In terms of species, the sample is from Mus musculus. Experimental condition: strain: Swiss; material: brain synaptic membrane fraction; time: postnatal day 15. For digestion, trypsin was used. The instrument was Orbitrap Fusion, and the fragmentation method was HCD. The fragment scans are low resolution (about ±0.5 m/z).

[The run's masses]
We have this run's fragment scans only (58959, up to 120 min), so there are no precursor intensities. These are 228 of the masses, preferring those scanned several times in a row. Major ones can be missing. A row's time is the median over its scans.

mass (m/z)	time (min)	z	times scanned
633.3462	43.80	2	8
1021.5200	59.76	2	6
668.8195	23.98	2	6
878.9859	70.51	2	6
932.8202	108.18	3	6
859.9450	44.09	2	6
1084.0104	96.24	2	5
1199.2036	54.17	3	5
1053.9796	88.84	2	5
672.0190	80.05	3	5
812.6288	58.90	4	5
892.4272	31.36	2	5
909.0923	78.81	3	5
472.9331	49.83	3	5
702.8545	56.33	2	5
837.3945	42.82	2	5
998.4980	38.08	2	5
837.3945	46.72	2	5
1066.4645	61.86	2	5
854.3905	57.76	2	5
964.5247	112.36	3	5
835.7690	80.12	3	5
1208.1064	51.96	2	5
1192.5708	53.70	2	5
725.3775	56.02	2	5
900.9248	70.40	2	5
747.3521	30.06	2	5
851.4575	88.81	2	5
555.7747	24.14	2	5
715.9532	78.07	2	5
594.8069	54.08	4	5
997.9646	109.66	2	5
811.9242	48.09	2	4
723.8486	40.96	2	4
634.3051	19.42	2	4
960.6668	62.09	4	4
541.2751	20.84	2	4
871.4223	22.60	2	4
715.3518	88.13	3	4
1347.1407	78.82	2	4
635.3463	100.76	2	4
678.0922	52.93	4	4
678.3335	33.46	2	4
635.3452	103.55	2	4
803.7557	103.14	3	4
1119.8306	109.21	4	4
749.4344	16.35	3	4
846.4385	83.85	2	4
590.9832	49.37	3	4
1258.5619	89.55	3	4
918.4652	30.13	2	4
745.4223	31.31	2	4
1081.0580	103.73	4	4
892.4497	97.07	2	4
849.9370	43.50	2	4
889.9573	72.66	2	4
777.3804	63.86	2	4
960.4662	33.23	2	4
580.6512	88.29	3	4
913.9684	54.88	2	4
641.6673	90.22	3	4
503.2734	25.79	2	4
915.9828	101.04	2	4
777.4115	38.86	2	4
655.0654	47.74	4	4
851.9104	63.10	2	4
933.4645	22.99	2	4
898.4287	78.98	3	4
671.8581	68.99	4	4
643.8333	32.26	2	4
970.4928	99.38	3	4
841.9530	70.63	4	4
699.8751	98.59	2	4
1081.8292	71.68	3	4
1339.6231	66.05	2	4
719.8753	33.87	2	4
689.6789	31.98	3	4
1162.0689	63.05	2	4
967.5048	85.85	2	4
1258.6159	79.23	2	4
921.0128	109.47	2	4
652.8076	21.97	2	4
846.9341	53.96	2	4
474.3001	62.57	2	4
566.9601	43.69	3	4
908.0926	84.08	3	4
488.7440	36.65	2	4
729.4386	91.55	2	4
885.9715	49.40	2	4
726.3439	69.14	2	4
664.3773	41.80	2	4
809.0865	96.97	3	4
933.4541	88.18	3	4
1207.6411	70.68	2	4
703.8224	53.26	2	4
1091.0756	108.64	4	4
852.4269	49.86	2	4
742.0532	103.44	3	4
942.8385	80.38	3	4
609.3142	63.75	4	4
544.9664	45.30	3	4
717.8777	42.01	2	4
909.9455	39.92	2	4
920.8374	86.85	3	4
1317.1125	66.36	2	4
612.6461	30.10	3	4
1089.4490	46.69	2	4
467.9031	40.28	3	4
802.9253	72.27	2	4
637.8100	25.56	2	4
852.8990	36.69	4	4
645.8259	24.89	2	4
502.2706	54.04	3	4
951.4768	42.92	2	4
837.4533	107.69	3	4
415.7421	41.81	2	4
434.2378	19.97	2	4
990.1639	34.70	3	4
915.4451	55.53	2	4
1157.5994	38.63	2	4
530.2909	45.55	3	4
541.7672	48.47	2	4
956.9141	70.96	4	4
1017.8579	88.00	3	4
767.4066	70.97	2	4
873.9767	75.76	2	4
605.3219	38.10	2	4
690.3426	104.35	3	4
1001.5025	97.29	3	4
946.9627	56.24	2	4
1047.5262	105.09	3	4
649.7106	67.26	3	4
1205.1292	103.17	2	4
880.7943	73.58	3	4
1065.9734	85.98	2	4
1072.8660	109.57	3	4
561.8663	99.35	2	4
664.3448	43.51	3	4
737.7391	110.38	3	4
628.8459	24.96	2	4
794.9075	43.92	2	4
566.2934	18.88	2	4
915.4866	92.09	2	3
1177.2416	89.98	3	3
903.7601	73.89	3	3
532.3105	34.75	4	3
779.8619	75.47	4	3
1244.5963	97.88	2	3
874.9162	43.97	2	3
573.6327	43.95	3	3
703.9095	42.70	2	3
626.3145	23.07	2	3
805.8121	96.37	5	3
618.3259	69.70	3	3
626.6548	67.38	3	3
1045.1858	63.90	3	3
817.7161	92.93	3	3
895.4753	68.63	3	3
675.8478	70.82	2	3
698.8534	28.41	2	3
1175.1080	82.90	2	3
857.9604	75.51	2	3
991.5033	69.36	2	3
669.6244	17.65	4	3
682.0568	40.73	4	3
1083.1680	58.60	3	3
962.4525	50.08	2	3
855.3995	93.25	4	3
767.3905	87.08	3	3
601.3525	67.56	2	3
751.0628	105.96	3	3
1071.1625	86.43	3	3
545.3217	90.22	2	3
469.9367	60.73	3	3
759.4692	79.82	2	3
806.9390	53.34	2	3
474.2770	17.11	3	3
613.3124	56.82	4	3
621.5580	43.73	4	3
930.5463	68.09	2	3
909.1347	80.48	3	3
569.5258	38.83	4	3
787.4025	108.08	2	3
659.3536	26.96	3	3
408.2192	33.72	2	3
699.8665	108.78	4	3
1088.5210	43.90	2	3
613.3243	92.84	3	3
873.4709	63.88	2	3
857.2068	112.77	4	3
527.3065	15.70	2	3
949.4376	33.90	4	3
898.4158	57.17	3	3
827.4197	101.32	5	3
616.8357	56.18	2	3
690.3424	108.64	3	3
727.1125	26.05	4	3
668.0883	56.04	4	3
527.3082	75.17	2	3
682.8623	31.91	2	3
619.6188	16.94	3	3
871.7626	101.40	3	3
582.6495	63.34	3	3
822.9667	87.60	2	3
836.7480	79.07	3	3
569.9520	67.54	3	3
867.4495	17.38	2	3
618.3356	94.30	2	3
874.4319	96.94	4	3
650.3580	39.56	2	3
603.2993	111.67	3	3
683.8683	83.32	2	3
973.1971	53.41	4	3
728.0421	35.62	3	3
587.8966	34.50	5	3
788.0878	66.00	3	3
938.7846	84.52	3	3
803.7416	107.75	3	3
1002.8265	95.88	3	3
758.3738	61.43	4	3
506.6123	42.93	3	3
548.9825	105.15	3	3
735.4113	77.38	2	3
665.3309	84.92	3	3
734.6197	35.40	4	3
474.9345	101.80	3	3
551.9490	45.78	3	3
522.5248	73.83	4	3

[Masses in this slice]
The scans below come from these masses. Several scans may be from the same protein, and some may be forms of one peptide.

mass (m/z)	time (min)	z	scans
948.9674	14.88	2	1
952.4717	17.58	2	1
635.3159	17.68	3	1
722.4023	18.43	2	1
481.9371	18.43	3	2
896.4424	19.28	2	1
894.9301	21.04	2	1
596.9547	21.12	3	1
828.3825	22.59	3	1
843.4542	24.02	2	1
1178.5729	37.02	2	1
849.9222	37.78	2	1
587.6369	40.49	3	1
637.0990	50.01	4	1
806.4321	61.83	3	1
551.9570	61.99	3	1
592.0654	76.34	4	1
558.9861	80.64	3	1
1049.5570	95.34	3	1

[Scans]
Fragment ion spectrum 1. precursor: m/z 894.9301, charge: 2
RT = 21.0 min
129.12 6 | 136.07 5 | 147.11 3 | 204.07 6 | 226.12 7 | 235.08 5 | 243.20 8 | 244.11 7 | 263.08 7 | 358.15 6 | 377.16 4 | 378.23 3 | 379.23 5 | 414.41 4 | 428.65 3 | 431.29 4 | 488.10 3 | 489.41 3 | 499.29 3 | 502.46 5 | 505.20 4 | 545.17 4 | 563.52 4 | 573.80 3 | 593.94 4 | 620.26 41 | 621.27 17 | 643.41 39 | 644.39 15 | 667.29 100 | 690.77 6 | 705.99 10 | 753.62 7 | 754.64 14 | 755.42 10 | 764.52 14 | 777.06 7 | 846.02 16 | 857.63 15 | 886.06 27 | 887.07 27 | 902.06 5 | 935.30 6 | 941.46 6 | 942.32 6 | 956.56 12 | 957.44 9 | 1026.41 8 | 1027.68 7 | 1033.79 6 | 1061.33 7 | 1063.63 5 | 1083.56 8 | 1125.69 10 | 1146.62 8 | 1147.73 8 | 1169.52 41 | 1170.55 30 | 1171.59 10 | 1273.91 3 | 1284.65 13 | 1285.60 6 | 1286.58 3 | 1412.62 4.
Annotated peaks:
b5: 620.26
y10: 1169.52
y10 isotope: 1170.55
p-H2O^2+: 886.06
b5 isotope: 621.27
y11: 1284.65
b12^2+: 705.99
b2: 263.08
y11 isotope: 1285.60
y1-H2O: 129.12
b8: 941.46
immonium Y: 136.07
a2: 235.08
y3: 379.23
b4: 505.20
y12: 1412.62
b3: 377.16
y1: 147.11
y4-NH3: 499.29
b4-NH3: 488.10
Possible sequences:
1. VYNKDPSHAFNHMTK	confident, 99%
Source protein: Sickle tail protein (Skt, A2AQ25)

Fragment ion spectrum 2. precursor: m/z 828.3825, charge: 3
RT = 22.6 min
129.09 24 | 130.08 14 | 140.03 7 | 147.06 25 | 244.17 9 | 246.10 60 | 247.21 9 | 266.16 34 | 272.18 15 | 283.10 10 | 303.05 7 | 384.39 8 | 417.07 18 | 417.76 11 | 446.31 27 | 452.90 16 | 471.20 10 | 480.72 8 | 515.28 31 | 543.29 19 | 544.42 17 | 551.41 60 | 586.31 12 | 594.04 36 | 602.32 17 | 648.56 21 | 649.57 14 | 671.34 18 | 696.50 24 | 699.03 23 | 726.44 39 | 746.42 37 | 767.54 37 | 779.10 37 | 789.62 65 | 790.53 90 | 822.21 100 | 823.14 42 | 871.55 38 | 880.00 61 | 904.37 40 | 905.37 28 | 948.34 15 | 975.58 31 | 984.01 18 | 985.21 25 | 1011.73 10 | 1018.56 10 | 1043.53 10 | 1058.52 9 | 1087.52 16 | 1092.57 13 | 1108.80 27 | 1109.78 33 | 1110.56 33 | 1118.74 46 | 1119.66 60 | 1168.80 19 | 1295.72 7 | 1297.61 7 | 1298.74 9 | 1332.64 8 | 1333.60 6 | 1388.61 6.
Annotated peaks:
y16^2+: 790.53
y2: 246.10
b22^2+: 1119.66
b8: 904.37
b14^2+: 767.54
b11^2+: 594.04
b2: 266.16
b22-H2O^2+: 1110.56
y22^2+: 1109.78
y5: 515.28
b8 isotope: 905.37
b19^2+: 985.21
y1: 147.06
y1-H2O: 129.09
b6: 696.50
b13^2+: 699.03
b7^2+: 417.07
y6: 602.32
b8^2+: 452.90
y11: 1087.52
b10: 1058.52
y13: 1297.61
Possible sequences:
1. HQEETAHAPGQPLHCSTGSPGDVK	confident, 99%
Source protein: Sickle tail protein (Skt, A2AQ25)

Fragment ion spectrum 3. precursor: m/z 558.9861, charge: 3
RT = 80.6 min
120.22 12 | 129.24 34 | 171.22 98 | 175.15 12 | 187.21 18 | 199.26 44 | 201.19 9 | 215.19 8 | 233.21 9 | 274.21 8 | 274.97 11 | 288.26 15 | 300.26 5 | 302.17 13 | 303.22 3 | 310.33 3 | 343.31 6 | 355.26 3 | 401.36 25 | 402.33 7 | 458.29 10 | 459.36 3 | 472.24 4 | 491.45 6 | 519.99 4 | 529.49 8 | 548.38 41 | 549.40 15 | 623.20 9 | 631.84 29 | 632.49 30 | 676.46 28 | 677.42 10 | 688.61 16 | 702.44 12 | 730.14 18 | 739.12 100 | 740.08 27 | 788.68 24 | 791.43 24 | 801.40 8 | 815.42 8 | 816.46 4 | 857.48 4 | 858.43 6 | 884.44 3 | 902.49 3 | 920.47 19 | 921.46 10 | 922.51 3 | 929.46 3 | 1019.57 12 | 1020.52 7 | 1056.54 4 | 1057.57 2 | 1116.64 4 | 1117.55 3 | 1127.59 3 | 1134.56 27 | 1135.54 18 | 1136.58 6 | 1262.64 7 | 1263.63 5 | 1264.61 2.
Annotated peaks:
y13^2+: 739.12
a2: 171.22
b2: 199.26
y4: 548.38
y11^2+: 631.84
y6: 676.46
y10: 1134.56
y3: 401.36
y14^2+: 788.68
y7: 791.43
y8: 920.47
y13-H2O^2+: 730.14
y10 isotope: 1135.54
y12^2+: 688.61
y4 isotope: 549.40
y2: 288.26
immonium F: 120.22
y9: 1019.57
y1: 175.15
y4^2+: 274.97
y6 isotope: 677.42
y8 isotope: 921.46
y3^2+: 201.19
y11: 1262.64
y9 isotope: 1020.52
y3 isotope: 402.33
b9-H2O^2+: 491.45
b3: 300.26
y11 isotope: 1263.63
b10: 1056.54
y10-H2O: 1116.64
b8: 884.44
b11: 1127.59
y8-H2O: 902.49
y5^2+: 310.33
b10 isotope: 1057.57
Possible sequences:
1. VVTLKDVEDGAFLLR	confident, 99%
Source protein: Sickle tail protein (Skt, A2AQ25)

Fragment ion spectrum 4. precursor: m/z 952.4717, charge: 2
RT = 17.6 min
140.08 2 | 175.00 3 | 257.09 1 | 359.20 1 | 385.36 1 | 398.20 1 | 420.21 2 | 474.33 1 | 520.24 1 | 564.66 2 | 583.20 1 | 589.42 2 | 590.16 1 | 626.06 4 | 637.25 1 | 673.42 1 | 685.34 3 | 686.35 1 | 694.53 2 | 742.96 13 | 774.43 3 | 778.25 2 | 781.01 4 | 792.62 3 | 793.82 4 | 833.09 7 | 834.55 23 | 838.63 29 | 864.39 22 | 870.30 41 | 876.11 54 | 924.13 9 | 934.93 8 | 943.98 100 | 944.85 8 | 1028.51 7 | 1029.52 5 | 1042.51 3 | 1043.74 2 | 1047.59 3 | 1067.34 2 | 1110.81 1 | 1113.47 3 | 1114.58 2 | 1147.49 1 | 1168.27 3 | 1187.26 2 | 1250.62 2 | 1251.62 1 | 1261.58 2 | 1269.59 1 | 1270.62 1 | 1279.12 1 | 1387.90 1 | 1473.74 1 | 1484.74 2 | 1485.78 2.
Annotated peaks:
y7: 870.30
y13^2+: 742.96
y10: 1113.47
y1: 175.00
y12-H2O^2+: 685.34
b6-NH3: 774.43
y9: 1042.51
y10 isotope: 1114.58
y12^2+: 694.53
b11-NH3: 1261.58
y13: 1484.74
y13 isotope: 1485.78
b5-NH3: 637.25
b10: 1147.49
b2: 257.09
Possible sequences:
1. QKYPHHATAIMGHQER	confident, 99%
Source protein: Sickle tail protein (Skt, A2AQ25)

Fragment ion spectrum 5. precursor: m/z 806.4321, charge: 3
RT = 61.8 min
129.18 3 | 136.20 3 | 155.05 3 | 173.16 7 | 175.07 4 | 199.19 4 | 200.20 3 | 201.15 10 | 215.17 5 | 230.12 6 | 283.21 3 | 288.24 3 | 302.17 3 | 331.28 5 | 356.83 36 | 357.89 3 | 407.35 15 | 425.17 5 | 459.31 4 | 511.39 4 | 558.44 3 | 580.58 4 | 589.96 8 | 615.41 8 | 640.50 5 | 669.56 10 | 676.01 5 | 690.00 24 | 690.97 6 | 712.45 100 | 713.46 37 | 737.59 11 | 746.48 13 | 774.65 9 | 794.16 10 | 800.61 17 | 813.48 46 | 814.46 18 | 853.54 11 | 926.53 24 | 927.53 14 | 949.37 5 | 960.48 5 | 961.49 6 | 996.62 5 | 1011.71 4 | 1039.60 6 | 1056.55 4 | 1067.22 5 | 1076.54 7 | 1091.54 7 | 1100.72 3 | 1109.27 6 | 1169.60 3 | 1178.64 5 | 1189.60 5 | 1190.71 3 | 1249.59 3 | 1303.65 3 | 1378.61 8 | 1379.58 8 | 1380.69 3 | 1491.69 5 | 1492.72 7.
Annotated peaks:
y7: 712.45
y8: 813.48
y7 isotope: 713.46
y7^2+: 356.83
y9: 926.53
b13^2+: 690.00
y8 isotope: 814.46
p-H2O^3+: 800.61
y8^2+: 407.35
y9 isotope: 927.53
b14^2+: 746.48
b14-H2O^2+: 737.59
b16^2+: 853.54
b15-H2O^2+: 794.16
b2: 201.15
b11^2+: 589.96
b13: 1378.61
b13 isotope: 1379.58
y6: 615.41
a2: 173.16
b10: 1091.54
b9-NH3: 961.49
y10: 1039.60
y4^2+: 230.12
y21^2+: 1109.27
b14: 1491.69
b9-H2O: 960.48
b11: 1178.64
y3: 331.28
y4: 459.31
y1: 175.07
y5: 558.44
b12: 1249.59
b3: 302.17
Possible sequences:
1. AETQSQPHVLSAELLTPGVQGVR	confident, 99%
Source protein: Sickle tail protein (Skt, A2AQ25)

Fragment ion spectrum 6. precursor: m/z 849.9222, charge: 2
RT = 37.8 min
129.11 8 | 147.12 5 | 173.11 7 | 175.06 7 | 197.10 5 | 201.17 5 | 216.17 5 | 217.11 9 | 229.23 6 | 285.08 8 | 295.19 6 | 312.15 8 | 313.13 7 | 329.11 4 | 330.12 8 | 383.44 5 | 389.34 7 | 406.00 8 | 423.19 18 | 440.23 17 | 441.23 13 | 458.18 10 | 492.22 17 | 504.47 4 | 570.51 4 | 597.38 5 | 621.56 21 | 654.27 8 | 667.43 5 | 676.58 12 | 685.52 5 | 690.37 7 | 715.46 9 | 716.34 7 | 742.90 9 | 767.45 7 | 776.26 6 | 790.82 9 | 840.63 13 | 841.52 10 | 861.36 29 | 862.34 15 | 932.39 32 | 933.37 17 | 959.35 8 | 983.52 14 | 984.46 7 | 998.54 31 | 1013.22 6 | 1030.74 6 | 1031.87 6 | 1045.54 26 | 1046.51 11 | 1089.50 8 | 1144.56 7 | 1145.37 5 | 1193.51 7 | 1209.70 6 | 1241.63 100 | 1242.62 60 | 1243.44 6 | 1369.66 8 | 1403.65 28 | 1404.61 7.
Annotated peaks:
y12: 1241.63
y12 isotope: 1242.62
y9: 932.39
y8: 861.36
y10: 1045.54
y12^2+: 621.56
y9 isotope: 933.37
b5-H2O: 440.23
y8 isotope: 862.34
y13-H2O^2+: 676.58
y10 isotope: 1046.51
b5: 458.18
b4-H2O: 312.15
b4: 330.12
y13: 1369.66
b7: 654.27
y11: 1144.56
y6: 690.37
y1: 175.06
b8: 767.45
y3: 389.34
y11 isotope: 1145.37
y13^2+: 685.52
a3: 201.17
Possible sequences:
1. GNGTQPVLAGNGEDTIR	confident, 99%
Source protein: BTB/POZ domain-containing protein KCTD3 (Kctd3, Q8BFX3)

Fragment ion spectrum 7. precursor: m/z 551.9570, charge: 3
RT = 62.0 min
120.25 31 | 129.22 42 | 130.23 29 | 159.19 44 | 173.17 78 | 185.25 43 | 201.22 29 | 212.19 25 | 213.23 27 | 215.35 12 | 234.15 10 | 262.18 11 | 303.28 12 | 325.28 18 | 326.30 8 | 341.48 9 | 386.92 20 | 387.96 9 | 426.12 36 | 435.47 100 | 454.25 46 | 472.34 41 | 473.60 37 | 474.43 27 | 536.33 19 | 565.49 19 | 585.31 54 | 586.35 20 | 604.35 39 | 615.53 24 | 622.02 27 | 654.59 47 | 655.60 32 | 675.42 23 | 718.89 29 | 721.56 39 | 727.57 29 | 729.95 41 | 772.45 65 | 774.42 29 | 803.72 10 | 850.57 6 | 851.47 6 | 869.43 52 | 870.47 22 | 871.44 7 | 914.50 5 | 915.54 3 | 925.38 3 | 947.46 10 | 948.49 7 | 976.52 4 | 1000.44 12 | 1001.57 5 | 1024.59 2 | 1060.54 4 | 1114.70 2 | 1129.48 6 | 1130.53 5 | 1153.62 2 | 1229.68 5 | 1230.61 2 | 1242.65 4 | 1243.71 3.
Annotated peaks:
y9^2+: 435.47
a2: 173.17
y8: 772.45
y9: 869.43
b6: 654.59
y1-H2O: 129.22
y6: 604.35
y14^2+: 727.57
b2: 201.22
y12^2+: 622.02
y7: 675.42
y9 isotope: 870.47
y8^2+: 386.92
y11^2+: 565.49
y10: 1000.44
y2: 234.15
y11: 1129.48
y10 isotope: 1001.57
y11 isotope: 1130.53
y12: 1242.65
y12 isotope: 1243.71
Possible sequences:
1. SIPNLEMPPASSPVSK	confident, 99%
Source protein: Sickle tail protein (Skt, A2AQ25)

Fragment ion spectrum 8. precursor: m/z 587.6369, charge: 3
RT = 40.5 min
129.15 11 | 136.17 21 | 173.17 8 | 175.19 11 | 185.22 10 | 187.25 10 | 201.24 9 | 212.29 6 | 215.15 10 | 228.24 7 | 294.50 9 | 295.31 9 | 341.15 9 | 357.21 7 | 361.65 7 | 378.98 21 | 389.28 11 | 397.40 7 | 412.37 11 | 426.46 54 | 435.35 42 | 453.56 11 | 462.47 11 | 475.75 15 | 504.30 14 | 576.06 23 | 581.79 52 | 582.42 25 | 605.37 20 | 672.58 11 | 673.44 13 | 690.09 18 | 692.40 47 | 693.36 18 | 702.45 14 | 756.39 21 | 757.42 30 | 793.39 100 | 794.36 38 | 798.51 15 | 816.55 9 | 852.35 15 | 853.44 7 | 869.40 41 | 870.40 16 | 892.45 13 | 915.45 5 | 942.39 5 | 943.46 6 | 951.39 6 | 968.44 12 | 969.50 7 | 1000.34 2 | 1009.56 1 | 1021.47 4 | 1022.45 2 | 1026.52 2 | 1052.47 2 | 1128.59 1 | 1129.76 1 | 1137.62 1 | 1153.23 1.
Annotated peaks:
y7: 793.39
b7-H2O^2+: 426.46
p-H2O^3+: 581.79
y6: 692.40
b7^2+: 435.35
b7: 869.40
y7 isotope: 794.36
y5: 605.37
y6 isotope: 693.36
b7 isotope: 870.40
b7-NH3: 852.35
b8-H2O^2+: 475.75
y4: 504.30
y8: 892.45
y12-H2O^2+: 673.44
b8: 968.44
y3: 389.28
y1: 175.19
b8 isotope: 969.50
b7-NH3 isotope: 853.44
y7^2+: 397.40
b8-NH3: 951.39
y9: 1021.47
y9 isotope: 1022.45
Possible sequences:
1. QLRMPNEVTSTDTIR	confident, 99%
Source protein: Sickle tail protein (Skt, A2AQ25)

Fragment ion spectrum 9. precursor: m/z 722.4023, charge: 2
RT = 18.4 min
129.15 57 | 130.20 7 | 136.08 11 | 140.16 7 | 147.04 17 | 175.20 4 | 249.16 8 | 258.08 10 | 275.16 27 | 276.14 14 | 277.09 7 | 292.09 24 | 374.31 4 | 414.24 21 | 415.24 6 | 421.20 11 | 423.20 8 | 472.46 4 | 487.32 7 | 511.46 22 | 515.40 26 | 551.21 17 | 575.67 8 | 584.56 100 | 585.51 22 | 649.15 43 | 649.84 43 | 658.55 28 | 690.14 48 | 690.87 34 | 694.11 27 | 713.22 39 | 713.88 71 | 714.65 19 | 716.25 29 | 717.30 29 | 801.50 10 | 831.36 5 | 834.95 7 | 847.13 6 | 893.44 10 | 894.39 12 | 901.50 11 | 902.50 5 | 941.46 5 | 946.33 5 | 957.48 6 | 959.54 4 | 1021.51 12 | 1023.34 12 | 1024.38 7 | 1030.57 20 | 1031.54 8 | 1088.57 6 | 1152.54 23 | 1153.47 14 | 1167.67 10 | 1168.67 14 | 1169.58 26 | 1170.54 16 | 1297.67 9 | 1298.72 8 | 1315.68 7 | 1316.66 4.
Annotated peaks:
y9^2+: 584.56
y1-H2O: 129.15
b10^2+: 649.84
p-H2O^2+: 713.22
y2: 275.16
b9: 1169.58
b9-NH3: 1152.54
b3: 414.24
y8: 1030.57
y1: 147.04
b9 isotope: 1170.54
b9-NH3 isotope: 1153.47
y7: 901.50
y2-NH3: 258.08
y9: 1167.67
b10: 1297.67
b10 isotope: 1298.72
y8 isotope: 1031.54
a2: 249.16
b2: 277.09
y4: 487.32
b3 isotope: 415.24
b7: 957.48
y7 isotope: 902.50
y3: 374.31
Possible sequences:
1. YLHEEERIVKK	confident, 99%
Source protein: Sickle tail protein (Skt, A2AQ25)

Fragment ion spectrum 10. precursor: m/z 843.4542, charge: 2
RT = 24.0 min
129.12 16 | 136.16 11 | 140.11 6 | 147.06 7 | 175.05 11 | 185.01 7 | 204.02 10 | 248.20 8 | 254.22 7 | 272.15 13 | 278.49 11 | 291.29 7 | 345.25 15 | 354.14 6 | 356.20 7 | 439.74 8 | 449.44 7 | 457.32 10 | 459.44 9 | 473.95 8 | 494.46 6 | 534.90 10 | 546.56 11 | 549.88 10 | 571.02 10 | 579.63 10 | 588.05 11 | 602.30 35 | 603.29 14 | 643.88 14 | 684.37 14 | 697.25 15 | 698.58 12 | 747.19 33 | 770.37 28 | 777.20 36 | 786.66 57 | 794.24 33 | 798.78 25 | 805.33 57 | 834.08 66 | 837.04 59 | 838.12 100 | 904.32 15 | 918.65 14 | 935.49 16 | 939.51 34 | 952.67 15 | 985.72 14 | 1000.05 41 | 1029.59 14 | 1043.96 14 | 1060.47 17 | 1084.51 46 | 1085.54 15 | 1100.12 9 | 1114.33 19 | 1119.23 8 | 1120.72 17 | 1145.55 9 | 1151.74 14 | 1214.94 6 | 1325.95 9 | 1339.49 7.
Annotated peaks:
p-H2O^2+: 834.08
b9: 1084.51
y6: 602.30
y9: 939.51
b6: 747.19
b14^2+: 770.37
y1-H2O: 129.12
b9 isotope: 1085.54
y6 isotope: 603.29
b12^2+: 698.58
immonium Y: 136.16
y1: 147.06
y3: 291.29
b3-H2O: 354.14
Possible sequences:
1. SRKYPDSHLPTLGSK	probable, 90%
Source protein: Sickle tail protein (Skt, A2AQ25)

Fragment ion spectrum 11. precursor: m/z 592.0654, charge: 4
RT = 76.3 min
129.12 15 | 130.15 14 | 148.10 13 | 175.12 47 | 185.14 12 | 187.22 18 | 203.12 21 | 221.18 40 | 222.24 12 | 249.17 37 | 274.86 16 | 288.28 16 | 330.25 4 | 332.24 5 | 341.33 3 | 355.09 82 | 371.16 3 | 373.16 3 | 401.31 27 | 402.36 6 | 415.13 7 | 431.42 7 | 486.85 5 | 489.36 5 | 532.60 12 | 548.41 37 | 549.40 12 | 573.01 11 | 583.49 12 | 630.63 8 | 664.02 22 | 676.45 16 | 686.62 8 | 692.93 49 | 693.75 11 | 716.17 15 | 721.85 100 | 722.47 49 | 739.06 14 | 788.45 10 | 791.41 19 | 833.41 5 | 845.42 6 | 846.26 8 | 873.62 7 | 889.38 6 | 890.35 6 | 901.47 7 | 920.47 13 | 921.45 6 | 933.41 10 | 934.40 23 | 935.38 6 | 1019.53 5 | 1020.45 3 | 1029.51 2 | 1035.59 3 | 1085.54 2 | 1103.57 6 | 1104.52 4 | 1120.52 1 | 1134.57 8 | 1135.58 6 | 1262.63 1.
Compared with scan 3, this peptide measures about 690.30 Da heavier. Recurring here: that scan's y4^2+, y6, y7, y8, y9, y10, y11 and y13^2+. Shifted by that mass: scan 3's b2 to 889.38 (b9 here).
Annotated peaks:
y20^3+: 721.85
y19^3+: 692.93
y1: 175.12
y4: 548.41
y3: 401.31
y18^3+: 664.02
b2: 203.12
y7: 791.41
y2: 288.28
y4^2+: 274.86
y6: 676.45
y13^2+: 739.06
y8: 920.47
b2-H2O: 185.14
y4 isotope: 549.40
y10: 1134.57
y10 isotope: 1135.58
y8 isotope: 921.45
b9: 889.38
y3 isotope: 402.36
b16^2+: 845.42
b11: 1103.57
y9: 1019.53
b11 isotope: 1104.52
y9 isotope: 1020.45
b11-H2O: 1085.54
y11: 1262.63
Possible sequences:
1. DSSSTGRVVTLKDVEDGAFLLR	confident, 99%
Source protein: Sickle tail protein (Skt, A2AQ25)

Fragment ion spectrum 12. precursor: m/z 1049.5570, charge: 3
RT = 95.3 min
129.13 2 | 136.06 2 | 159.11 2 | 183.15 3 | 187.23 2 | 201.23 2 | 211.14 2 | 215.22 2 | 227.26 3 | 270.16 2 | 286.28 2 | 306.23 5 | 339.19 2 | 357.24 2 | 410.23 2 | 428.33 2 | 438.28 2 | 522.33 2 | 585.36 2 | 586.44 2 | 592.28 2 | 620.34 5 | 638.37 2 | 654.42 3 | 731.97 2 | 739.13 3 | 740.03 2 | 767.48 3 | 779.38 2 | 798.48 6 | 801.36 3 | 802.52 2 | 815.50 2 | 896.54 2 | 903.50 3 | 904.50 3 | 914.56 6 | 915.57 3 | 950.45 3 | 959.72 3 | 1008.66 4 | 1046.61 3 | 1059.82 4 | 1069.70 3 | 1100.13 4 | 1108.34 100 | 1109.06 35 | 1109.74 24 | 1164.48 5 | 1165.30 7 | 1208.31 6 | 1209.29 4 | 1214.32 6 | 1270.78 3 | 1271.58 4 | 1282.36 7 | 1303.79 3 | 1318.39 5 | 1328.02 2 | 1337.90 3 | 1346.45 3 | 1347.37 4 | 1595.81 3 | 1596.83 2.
Annotated peaks:
y21^2+: 1108.34
b11-NH3: 1109.74
y23^2+: 1208.31
y15^2+: 798.48
b9-H2O: 914.56
y2: 306.23
y20^2+: 1059.82
y25^2+: 1346.45
b9-H2O isotope: 915.57
b8-H2O: 801.36
y17^2+: 903.50
b15-H2O^2+: 767.48
y15: 1595.81
y3^2+: 211.14
b5-H2O: 438.28
b6: 585.36
b4: 357.24
y15 isotope: 1596.83
b3: 270.16
Possible sequences:
1. VLGSVEFSLPPSQPLPAGTSPIHTSLLDMR	probable, 90%
Source protein: Sickle tail protein (Skt, A2AQ25)

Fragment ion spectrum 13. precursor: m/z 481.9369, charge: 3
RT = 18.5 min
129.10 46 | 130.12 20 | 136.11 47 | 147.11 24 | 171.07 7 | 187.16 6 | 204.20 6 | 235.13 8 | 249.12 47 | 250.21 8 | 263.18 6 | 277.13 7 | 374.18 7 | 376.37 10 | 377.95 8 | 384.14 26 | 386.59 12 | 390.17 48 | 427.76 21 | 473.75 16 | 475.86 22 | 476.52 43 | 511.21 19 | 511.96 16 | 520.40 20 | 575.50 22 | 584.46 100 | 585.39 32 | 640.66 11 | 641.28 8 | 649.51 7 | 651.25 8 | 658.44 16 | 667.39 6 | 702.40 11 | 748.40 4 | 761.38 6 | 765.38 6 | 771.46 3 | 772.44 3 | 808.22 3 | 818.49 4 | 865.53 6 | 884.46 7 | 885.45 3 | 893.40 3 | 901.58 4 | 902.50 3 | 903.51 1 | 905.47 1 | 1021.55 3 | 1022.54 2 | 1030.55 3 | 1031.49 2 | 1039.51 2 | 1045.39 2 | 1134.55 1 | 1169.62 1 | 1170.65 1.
Same neutral mass as scan 9, at another charge and at about the same time. Recurring here: scan 9's b2, b9, b10^2+, y1, y3, y7, y8 and y9^2+.
Annotated peaks:
y9^2+: 584.46
y9^3+: 390.17
a2: 249.12
immonium Y: 136.11
y1-H2O: 129.10
y1: 147.11
p-H2O^3+: 475.86
y9-H2O^2+: 575.50
y6^2+: 386.59
y10^2+: 641.28
y3: 374.18
b2: 277.13
b10^2+: 649.51
y7: 901.58
y8: 1030.55
y6: 772.44
y8 isotope: 1031.49
b9: 1169.62
Possible sequences:
1. YLHEEERIVKK	confident, 99%
Source protein: Sickle tail protein (Skt, A2AQ25)

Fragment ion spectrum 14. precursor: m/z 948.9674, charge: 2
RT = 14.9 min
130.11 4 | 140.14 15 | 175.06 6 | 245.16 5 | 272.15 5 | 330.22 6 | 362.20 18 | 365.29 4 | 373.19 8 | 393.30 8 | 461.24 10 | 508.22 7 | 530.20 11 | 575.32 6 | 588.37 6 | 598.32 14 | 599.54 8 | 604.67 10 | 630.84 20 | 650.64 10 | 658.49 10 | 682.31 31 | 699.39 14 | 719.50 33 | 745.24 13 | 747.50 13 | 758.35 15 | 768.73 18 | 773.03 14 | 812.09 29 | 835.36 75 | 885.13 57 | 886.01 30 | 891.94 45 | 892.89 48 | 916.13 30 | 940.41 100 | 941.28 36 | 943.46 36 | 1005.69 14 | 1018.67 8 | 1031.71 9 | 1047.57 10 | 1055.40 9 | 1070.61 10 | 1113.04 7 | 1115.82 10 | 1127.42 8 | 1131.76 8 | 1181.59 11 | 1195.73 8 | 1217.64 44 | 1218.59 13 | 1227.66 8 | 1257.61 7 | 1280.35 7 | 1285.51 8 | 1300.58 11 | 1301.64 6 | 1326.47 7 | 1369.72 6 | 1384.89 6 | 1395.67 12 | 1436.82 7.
Annotated peaks:
p-H2O^2+: 940.41
b17^2+: 812.09
y4: 362.20
y6: 598.32
y12 or b11: 1070.61
y5: 461.24
b14^2+: 650.64
b12: 1127.42
b15: 1436.82
a4: 330.22
y1-NH3: 130.11
Possible sequences:
1. ATANRNQADGAGTAHVSAGK	likely, 80%
2. ATANRNAQDGAGTAHVSAGK	unlikely, 10%
Two adjacent residues could be the other way round.
Source protein: Sickle tail protein (Skt, A2AQ25), if the peptide is right

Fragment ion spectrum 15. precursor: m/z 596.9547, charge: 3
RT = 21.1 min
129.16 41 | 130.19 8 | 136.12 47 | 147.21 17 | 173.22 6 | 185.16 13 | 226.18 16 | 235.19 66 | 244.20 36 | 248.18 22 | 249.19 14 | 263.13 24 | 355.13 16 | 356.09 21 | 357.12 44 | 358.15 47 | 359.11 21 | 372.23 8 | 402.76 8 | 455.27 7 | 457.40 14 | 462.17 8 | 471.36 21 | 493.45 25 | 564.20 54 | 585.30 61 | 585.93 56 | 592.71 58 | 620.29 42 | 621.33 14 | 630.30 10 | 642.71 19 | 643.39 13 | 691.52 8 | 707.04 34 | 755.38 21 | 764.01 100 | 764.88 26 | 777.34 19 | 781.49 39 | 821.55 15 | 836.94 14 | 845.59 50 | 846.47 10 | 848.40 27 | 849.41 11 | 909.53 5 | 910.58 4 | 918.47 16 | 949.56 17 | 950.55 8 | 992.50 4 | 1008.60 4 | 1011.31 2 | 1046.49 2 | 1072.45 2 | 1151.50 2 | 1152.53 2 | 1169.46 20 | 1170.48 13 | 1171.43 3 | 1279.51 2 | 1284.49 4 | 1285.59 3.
Same neutral mass as scan 1, at another charge and at about the same time. The peaks in common include scan 1's b2, b5, y1, y10 and y11.
Annotated peaks:
y13^2+: 764.01
a2: 235.19
y10^2+: 585.30
y14^3+: 564.20
y14^2+: 845.59
immonium Y: 136.12
y9^3+: 358.15
b5: 620.29
y1-H2O: 129.16
y12^2+: 707.04
y7: 848.40
y8^2+: 493.45
b2: 263.13
y2: 248.18
b8^2+: 471.36
y10: 1169.46
y6: 777.34
y11^2+: 642.71
y1: 147.21
b5 isotope: 621.33
y10 isotope: 1170.48
y7 isotope: 849.41
y5: 630.30
b8-H2O^2+: 462.17
b7^2+: 402.76
y11: 1284.49
y11 isotope: 1285.59
y9: 1072.45
y10-NH3: 1152.53
y10-H2O: 1151.50
Possible sequences:
1. VYNKDPSHAFNHMTK	confident, 99%
Source protein: Sickle tail protein (Skt, A2AQ25)

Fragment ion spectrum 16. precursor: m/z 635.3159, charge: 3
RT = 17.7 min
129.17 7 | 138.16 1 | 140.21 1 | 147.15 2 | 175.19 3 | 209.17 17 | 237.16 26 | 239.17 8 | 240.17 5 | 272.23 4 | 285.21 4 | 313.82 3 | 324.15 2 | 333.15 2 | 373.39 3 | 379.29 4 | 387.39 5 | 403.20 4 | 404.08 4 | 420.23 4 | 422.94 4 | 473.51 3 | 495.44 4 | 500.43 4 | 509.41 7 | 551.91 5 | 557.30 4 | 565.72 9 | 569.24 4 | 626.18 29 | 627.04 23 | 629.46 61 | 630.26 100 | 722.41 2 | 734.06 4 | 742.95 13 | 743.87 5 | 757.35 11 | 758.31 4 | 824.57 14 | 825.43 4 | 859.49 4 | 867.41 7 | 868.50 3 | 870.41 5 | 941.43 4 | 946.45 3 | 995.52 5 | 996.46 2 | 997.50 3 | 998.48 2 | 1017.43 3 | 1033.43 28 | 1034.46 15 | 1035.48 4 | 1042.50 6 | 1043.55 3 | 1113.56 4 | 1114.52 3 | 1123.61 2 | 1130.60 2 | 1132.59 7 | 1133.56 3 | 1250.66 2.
Same neutral mass as scan 4, at another charge and at about the same time. Shared peaks include scan 4's y1, y7, y9, y10 and y13^2+.
Annotated peaks:
p-H2O^3+: 629.46
y5 or y11^2+: 626.18
y14^2+: 824.57
y13^2+: 742.95
y6: 757.35
b10-H2O^2+ or b10-NH3^2+: 565.72
b2-H2O: 239.17
b2^2+: 129.17
y9: 1042.50
y7: 870.41
y6^2+: 379.29
y6 isotope: 758.31
y10: 1113.56
y10^2+: 557.30
b3-NH3: 403.20
b3: 420.23
y4: 569.24
y8: 941.43
y4^2+: 285.21
y10 isotope: 1114.52
y1: 175.19
y9 isotope: 1043.55
b8-NH3: 946.45
b9-NH3: 1017.43
y11: 1250.66
Possible sequences:
1. QKYPHHATAIMGHQER	confident, 99%
Source protein: Sickle tail protein (Skt, A2AQ25)

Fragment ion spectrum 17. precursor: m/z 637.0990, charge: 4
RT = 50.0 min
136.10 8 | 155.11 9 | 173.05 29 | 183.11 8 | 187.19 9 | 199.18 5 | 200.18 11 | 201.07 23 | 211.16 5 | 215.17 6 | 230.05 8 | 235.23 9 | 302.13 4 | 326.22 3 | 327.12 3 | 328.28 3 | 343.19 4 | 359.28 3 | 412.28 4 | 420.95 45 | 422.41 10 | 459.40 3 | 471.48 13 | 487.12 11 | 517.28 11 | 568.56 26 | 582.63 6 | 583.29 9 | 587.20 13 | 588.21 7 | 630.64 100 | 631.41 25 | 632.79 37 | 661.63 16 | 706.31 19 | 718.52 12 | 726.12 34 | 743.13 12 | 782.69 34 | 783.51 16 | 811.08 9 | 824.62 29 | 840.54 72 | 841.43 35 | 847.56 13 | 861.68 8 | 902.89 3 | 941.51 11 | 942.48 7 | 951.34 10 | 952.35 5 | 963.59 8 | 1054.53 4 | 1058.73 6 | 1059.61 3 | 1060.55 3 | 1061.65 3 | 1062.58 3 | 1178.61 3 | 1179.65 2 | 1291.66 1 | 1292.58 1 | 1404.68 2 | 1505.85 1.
Compared with scan 5, this peptide measures about 128.09 Da heavier. Shared peaks include that scan's b2, b3 and b11. Moved by the same mass, divided by the ion's charge: that scan's y3 to 459.40 (y4 here), y4 to 587.20 (y5 here), y7 to 840.54 (y8 here), y7^2+ to 420.95 (y8^2+ here), y8 to 941.51 (y9 here).
Annotated peaks:
y8: 840.54
y8^2+: 420.95
p-H2O^4+: 632.79
y8 isotope: 841.43
y22^3+: 782.69
a2: 173.05
b2: 201.07
y20^3+: 706.31
y5: 587.20
y9^2+: 471.48
b5: 517.28
y9: 941.51
y18^2+: 951.34
b2-H2O: 183.11
y4^2+: 230.05
y9 isotope: 942.48
y20^2+: 1058.73
y10: 1054.53
b4-H2O: 412.28
b3: 302.13
y4: 459.40
y17^2+: 902.89
b11: 1178.61
b11 isotope: 1179.65
Possible sequences:
1. AETQSQPHVLSAELLTPGVQGVRK	confident, 99%
Source protein: Sickle tail protein (Skt, A2AQ25)

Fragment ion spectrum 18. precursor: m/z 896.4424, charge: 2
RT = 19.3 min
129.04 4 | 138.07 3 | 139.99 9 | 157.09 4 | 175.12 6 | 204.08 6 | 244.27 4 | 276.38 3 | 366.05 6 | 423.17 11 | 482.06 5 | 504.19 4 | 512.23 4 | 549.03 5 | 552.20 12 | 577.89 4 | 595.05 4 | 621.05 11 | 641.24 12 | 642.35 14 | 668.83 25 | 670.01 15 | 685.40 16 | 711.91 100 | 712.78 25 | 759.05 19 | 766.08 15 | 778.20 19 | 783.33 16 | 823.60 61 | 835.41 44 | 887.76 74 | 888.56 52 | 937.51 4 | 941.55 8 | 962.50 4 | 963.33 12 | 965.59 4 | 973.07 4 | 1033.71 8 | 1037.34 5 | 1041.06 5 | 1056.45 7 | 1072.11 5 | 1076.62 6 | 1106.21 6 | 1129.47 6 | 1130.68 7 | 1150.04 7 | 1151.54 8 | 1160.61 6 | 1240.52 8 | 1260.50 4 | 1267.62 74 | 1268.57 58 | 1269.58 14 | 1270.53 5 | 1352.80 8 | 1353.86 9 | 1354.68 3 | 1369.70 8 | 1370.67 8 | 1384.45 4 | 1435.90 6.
Annotated peaks:
p-H2O^2+: 887.76
b13^2+: 823.60
b12^2+: 759.05
b6: 778.20
b11^2+: 685.40
b5: 641.24
y4: 552.20
y3: 423.17
b10^2+: 621.05
b10: 1240.52
b7: 941.55
b11 isotope: 1370.67
y9: 1151.54
b11: 1369.70
b8-H2O: 1037.34
b4: 512.23
Possible sequences:
1. RQNLEHYNGKEFEK	confident, 99%
Source protein: Sickle tail protein (Skt, A2AQ25)

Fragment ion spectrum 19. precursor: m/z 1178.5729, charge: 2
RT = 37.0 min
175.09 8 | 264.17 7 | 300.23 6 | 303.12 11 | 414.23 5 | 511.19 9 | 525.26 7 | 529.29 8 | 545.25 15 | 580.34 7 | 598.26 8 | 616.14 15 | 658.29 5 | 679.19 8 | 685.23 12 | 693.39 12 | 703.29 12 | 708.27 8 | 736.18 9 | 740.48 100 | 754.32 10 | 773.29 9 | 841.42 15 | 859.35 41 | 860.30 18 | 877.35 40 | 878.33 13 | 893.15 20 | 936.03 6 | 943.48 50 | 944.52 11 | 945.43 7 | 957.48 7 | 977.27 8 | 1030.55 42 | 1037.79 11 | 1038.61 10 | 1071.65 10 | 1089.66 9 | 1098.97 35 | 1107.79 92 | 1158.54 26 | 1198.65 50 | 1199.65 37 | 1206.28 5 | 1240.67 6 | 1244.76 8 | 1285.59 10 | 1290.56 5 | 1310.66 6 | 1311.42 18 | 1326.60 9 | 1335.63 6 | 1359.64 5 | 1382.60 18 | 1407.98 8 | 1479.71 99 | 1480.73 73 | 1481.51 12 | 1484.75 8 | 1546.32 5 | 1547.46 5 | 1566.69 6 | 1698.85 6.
Annotated peaks:
y15^2+: 740.48
y15: 1479.71
y23^2+: 1107.79
y15 isotope: 1480.73
y12: 1198.65
y9: 943.48
y10: 1030.55
b10-H2O: 859.35
b10: 877.35
y12 isotope: 1199.65
b13: 1158.54
b10-H2O isotope: 860.30
y14: 1382.60
y5: 545.25
b7: 616.14
b10 isotope: 878.33
b8: 703.29
b8-H2O: 685.23
y3: 303.12
y9 isotope: 944.52
b12: 1071.65
y13: 1285.59
b15: 1326.60
b9-NH3: 773.29
b6-H2O: 511.19
b7-H2O: 598.26
b6: 529.29
y1: 175.09
y16: 1566.69
b19: 1698.85
y6: 658.29
Possible sequences:
1. AAPTTSSSSSPPSPASPTSLNQGAR	confident, 99%
Source protein: Sickle tail protein (Skt, A2AQ25)

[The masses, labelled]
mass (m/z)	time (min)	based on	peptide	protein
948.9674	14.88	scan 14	ATANRNQADGAGTAHVSAGK (uncertain)	Skt, if the peptide is right
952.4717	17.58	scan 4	QKYPHHATAIMGHQER	Skt
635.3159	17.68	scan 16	QKYPHHATAIMGHQER	Skt
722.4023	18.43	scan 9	YLHEEERIVKK	Skt
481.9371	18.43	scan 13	YLHEEERIVKK	Skt
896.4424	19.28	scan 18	RQNLEHYNGKEFEK	Skt
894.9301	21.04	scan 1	VYNKDPSHAFNHMTK	Skt
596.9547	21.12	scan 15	VYNKDPSHAFNHMTK	Skt
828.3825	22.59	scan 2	HQEETAHAPGQPLHCSTGSPGDVK	Skt
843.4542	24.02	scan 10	SRKYPDSHLPTLGSK	Skt
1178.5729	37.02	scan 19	AAPTTSSSSSPPSPASPTSLNQGAR	Skt
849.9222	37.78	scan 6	GNGTQPVLAGNGEDTIR	Kctd3
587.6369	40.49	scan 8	QLRMPNEVTSTDTIR	Skt
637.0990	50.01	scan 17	AETQSQPHVLSAELLTPGVQGVRK	Skt
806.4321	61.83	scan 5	AETQSQPHVLSAELLTPGVQGVR	Skt
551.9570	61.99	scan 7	SIPNLEMPPASSPVSK	Skt
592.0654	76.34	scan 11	DSSSTGRVVTLKDVEDGAFLLR	Skt
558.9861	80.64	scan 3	VVTLKDVEDGAFLLR	Skt
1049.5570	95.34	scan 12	VLGSVEFSLPPSQPLPAGTSPIHTSLLDMR	Skt

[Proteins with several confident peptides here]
- Scans 1, 2, 3, 4, 5, 7, 8, 9, 10, 11, 12, 13, 15, 16, 17, 18 and 19: 14 peptides of Sickle tail protein (Skt, A2AQ25). These scans cover residues 99-114, 197-211, 261-275, 455-469, 621-650, 714-724, 738-759, 851-874, 981-994, 1006-1021, 1520-1543 and 1890-1914 of its 1946 residues. Scan 14 may belong here too.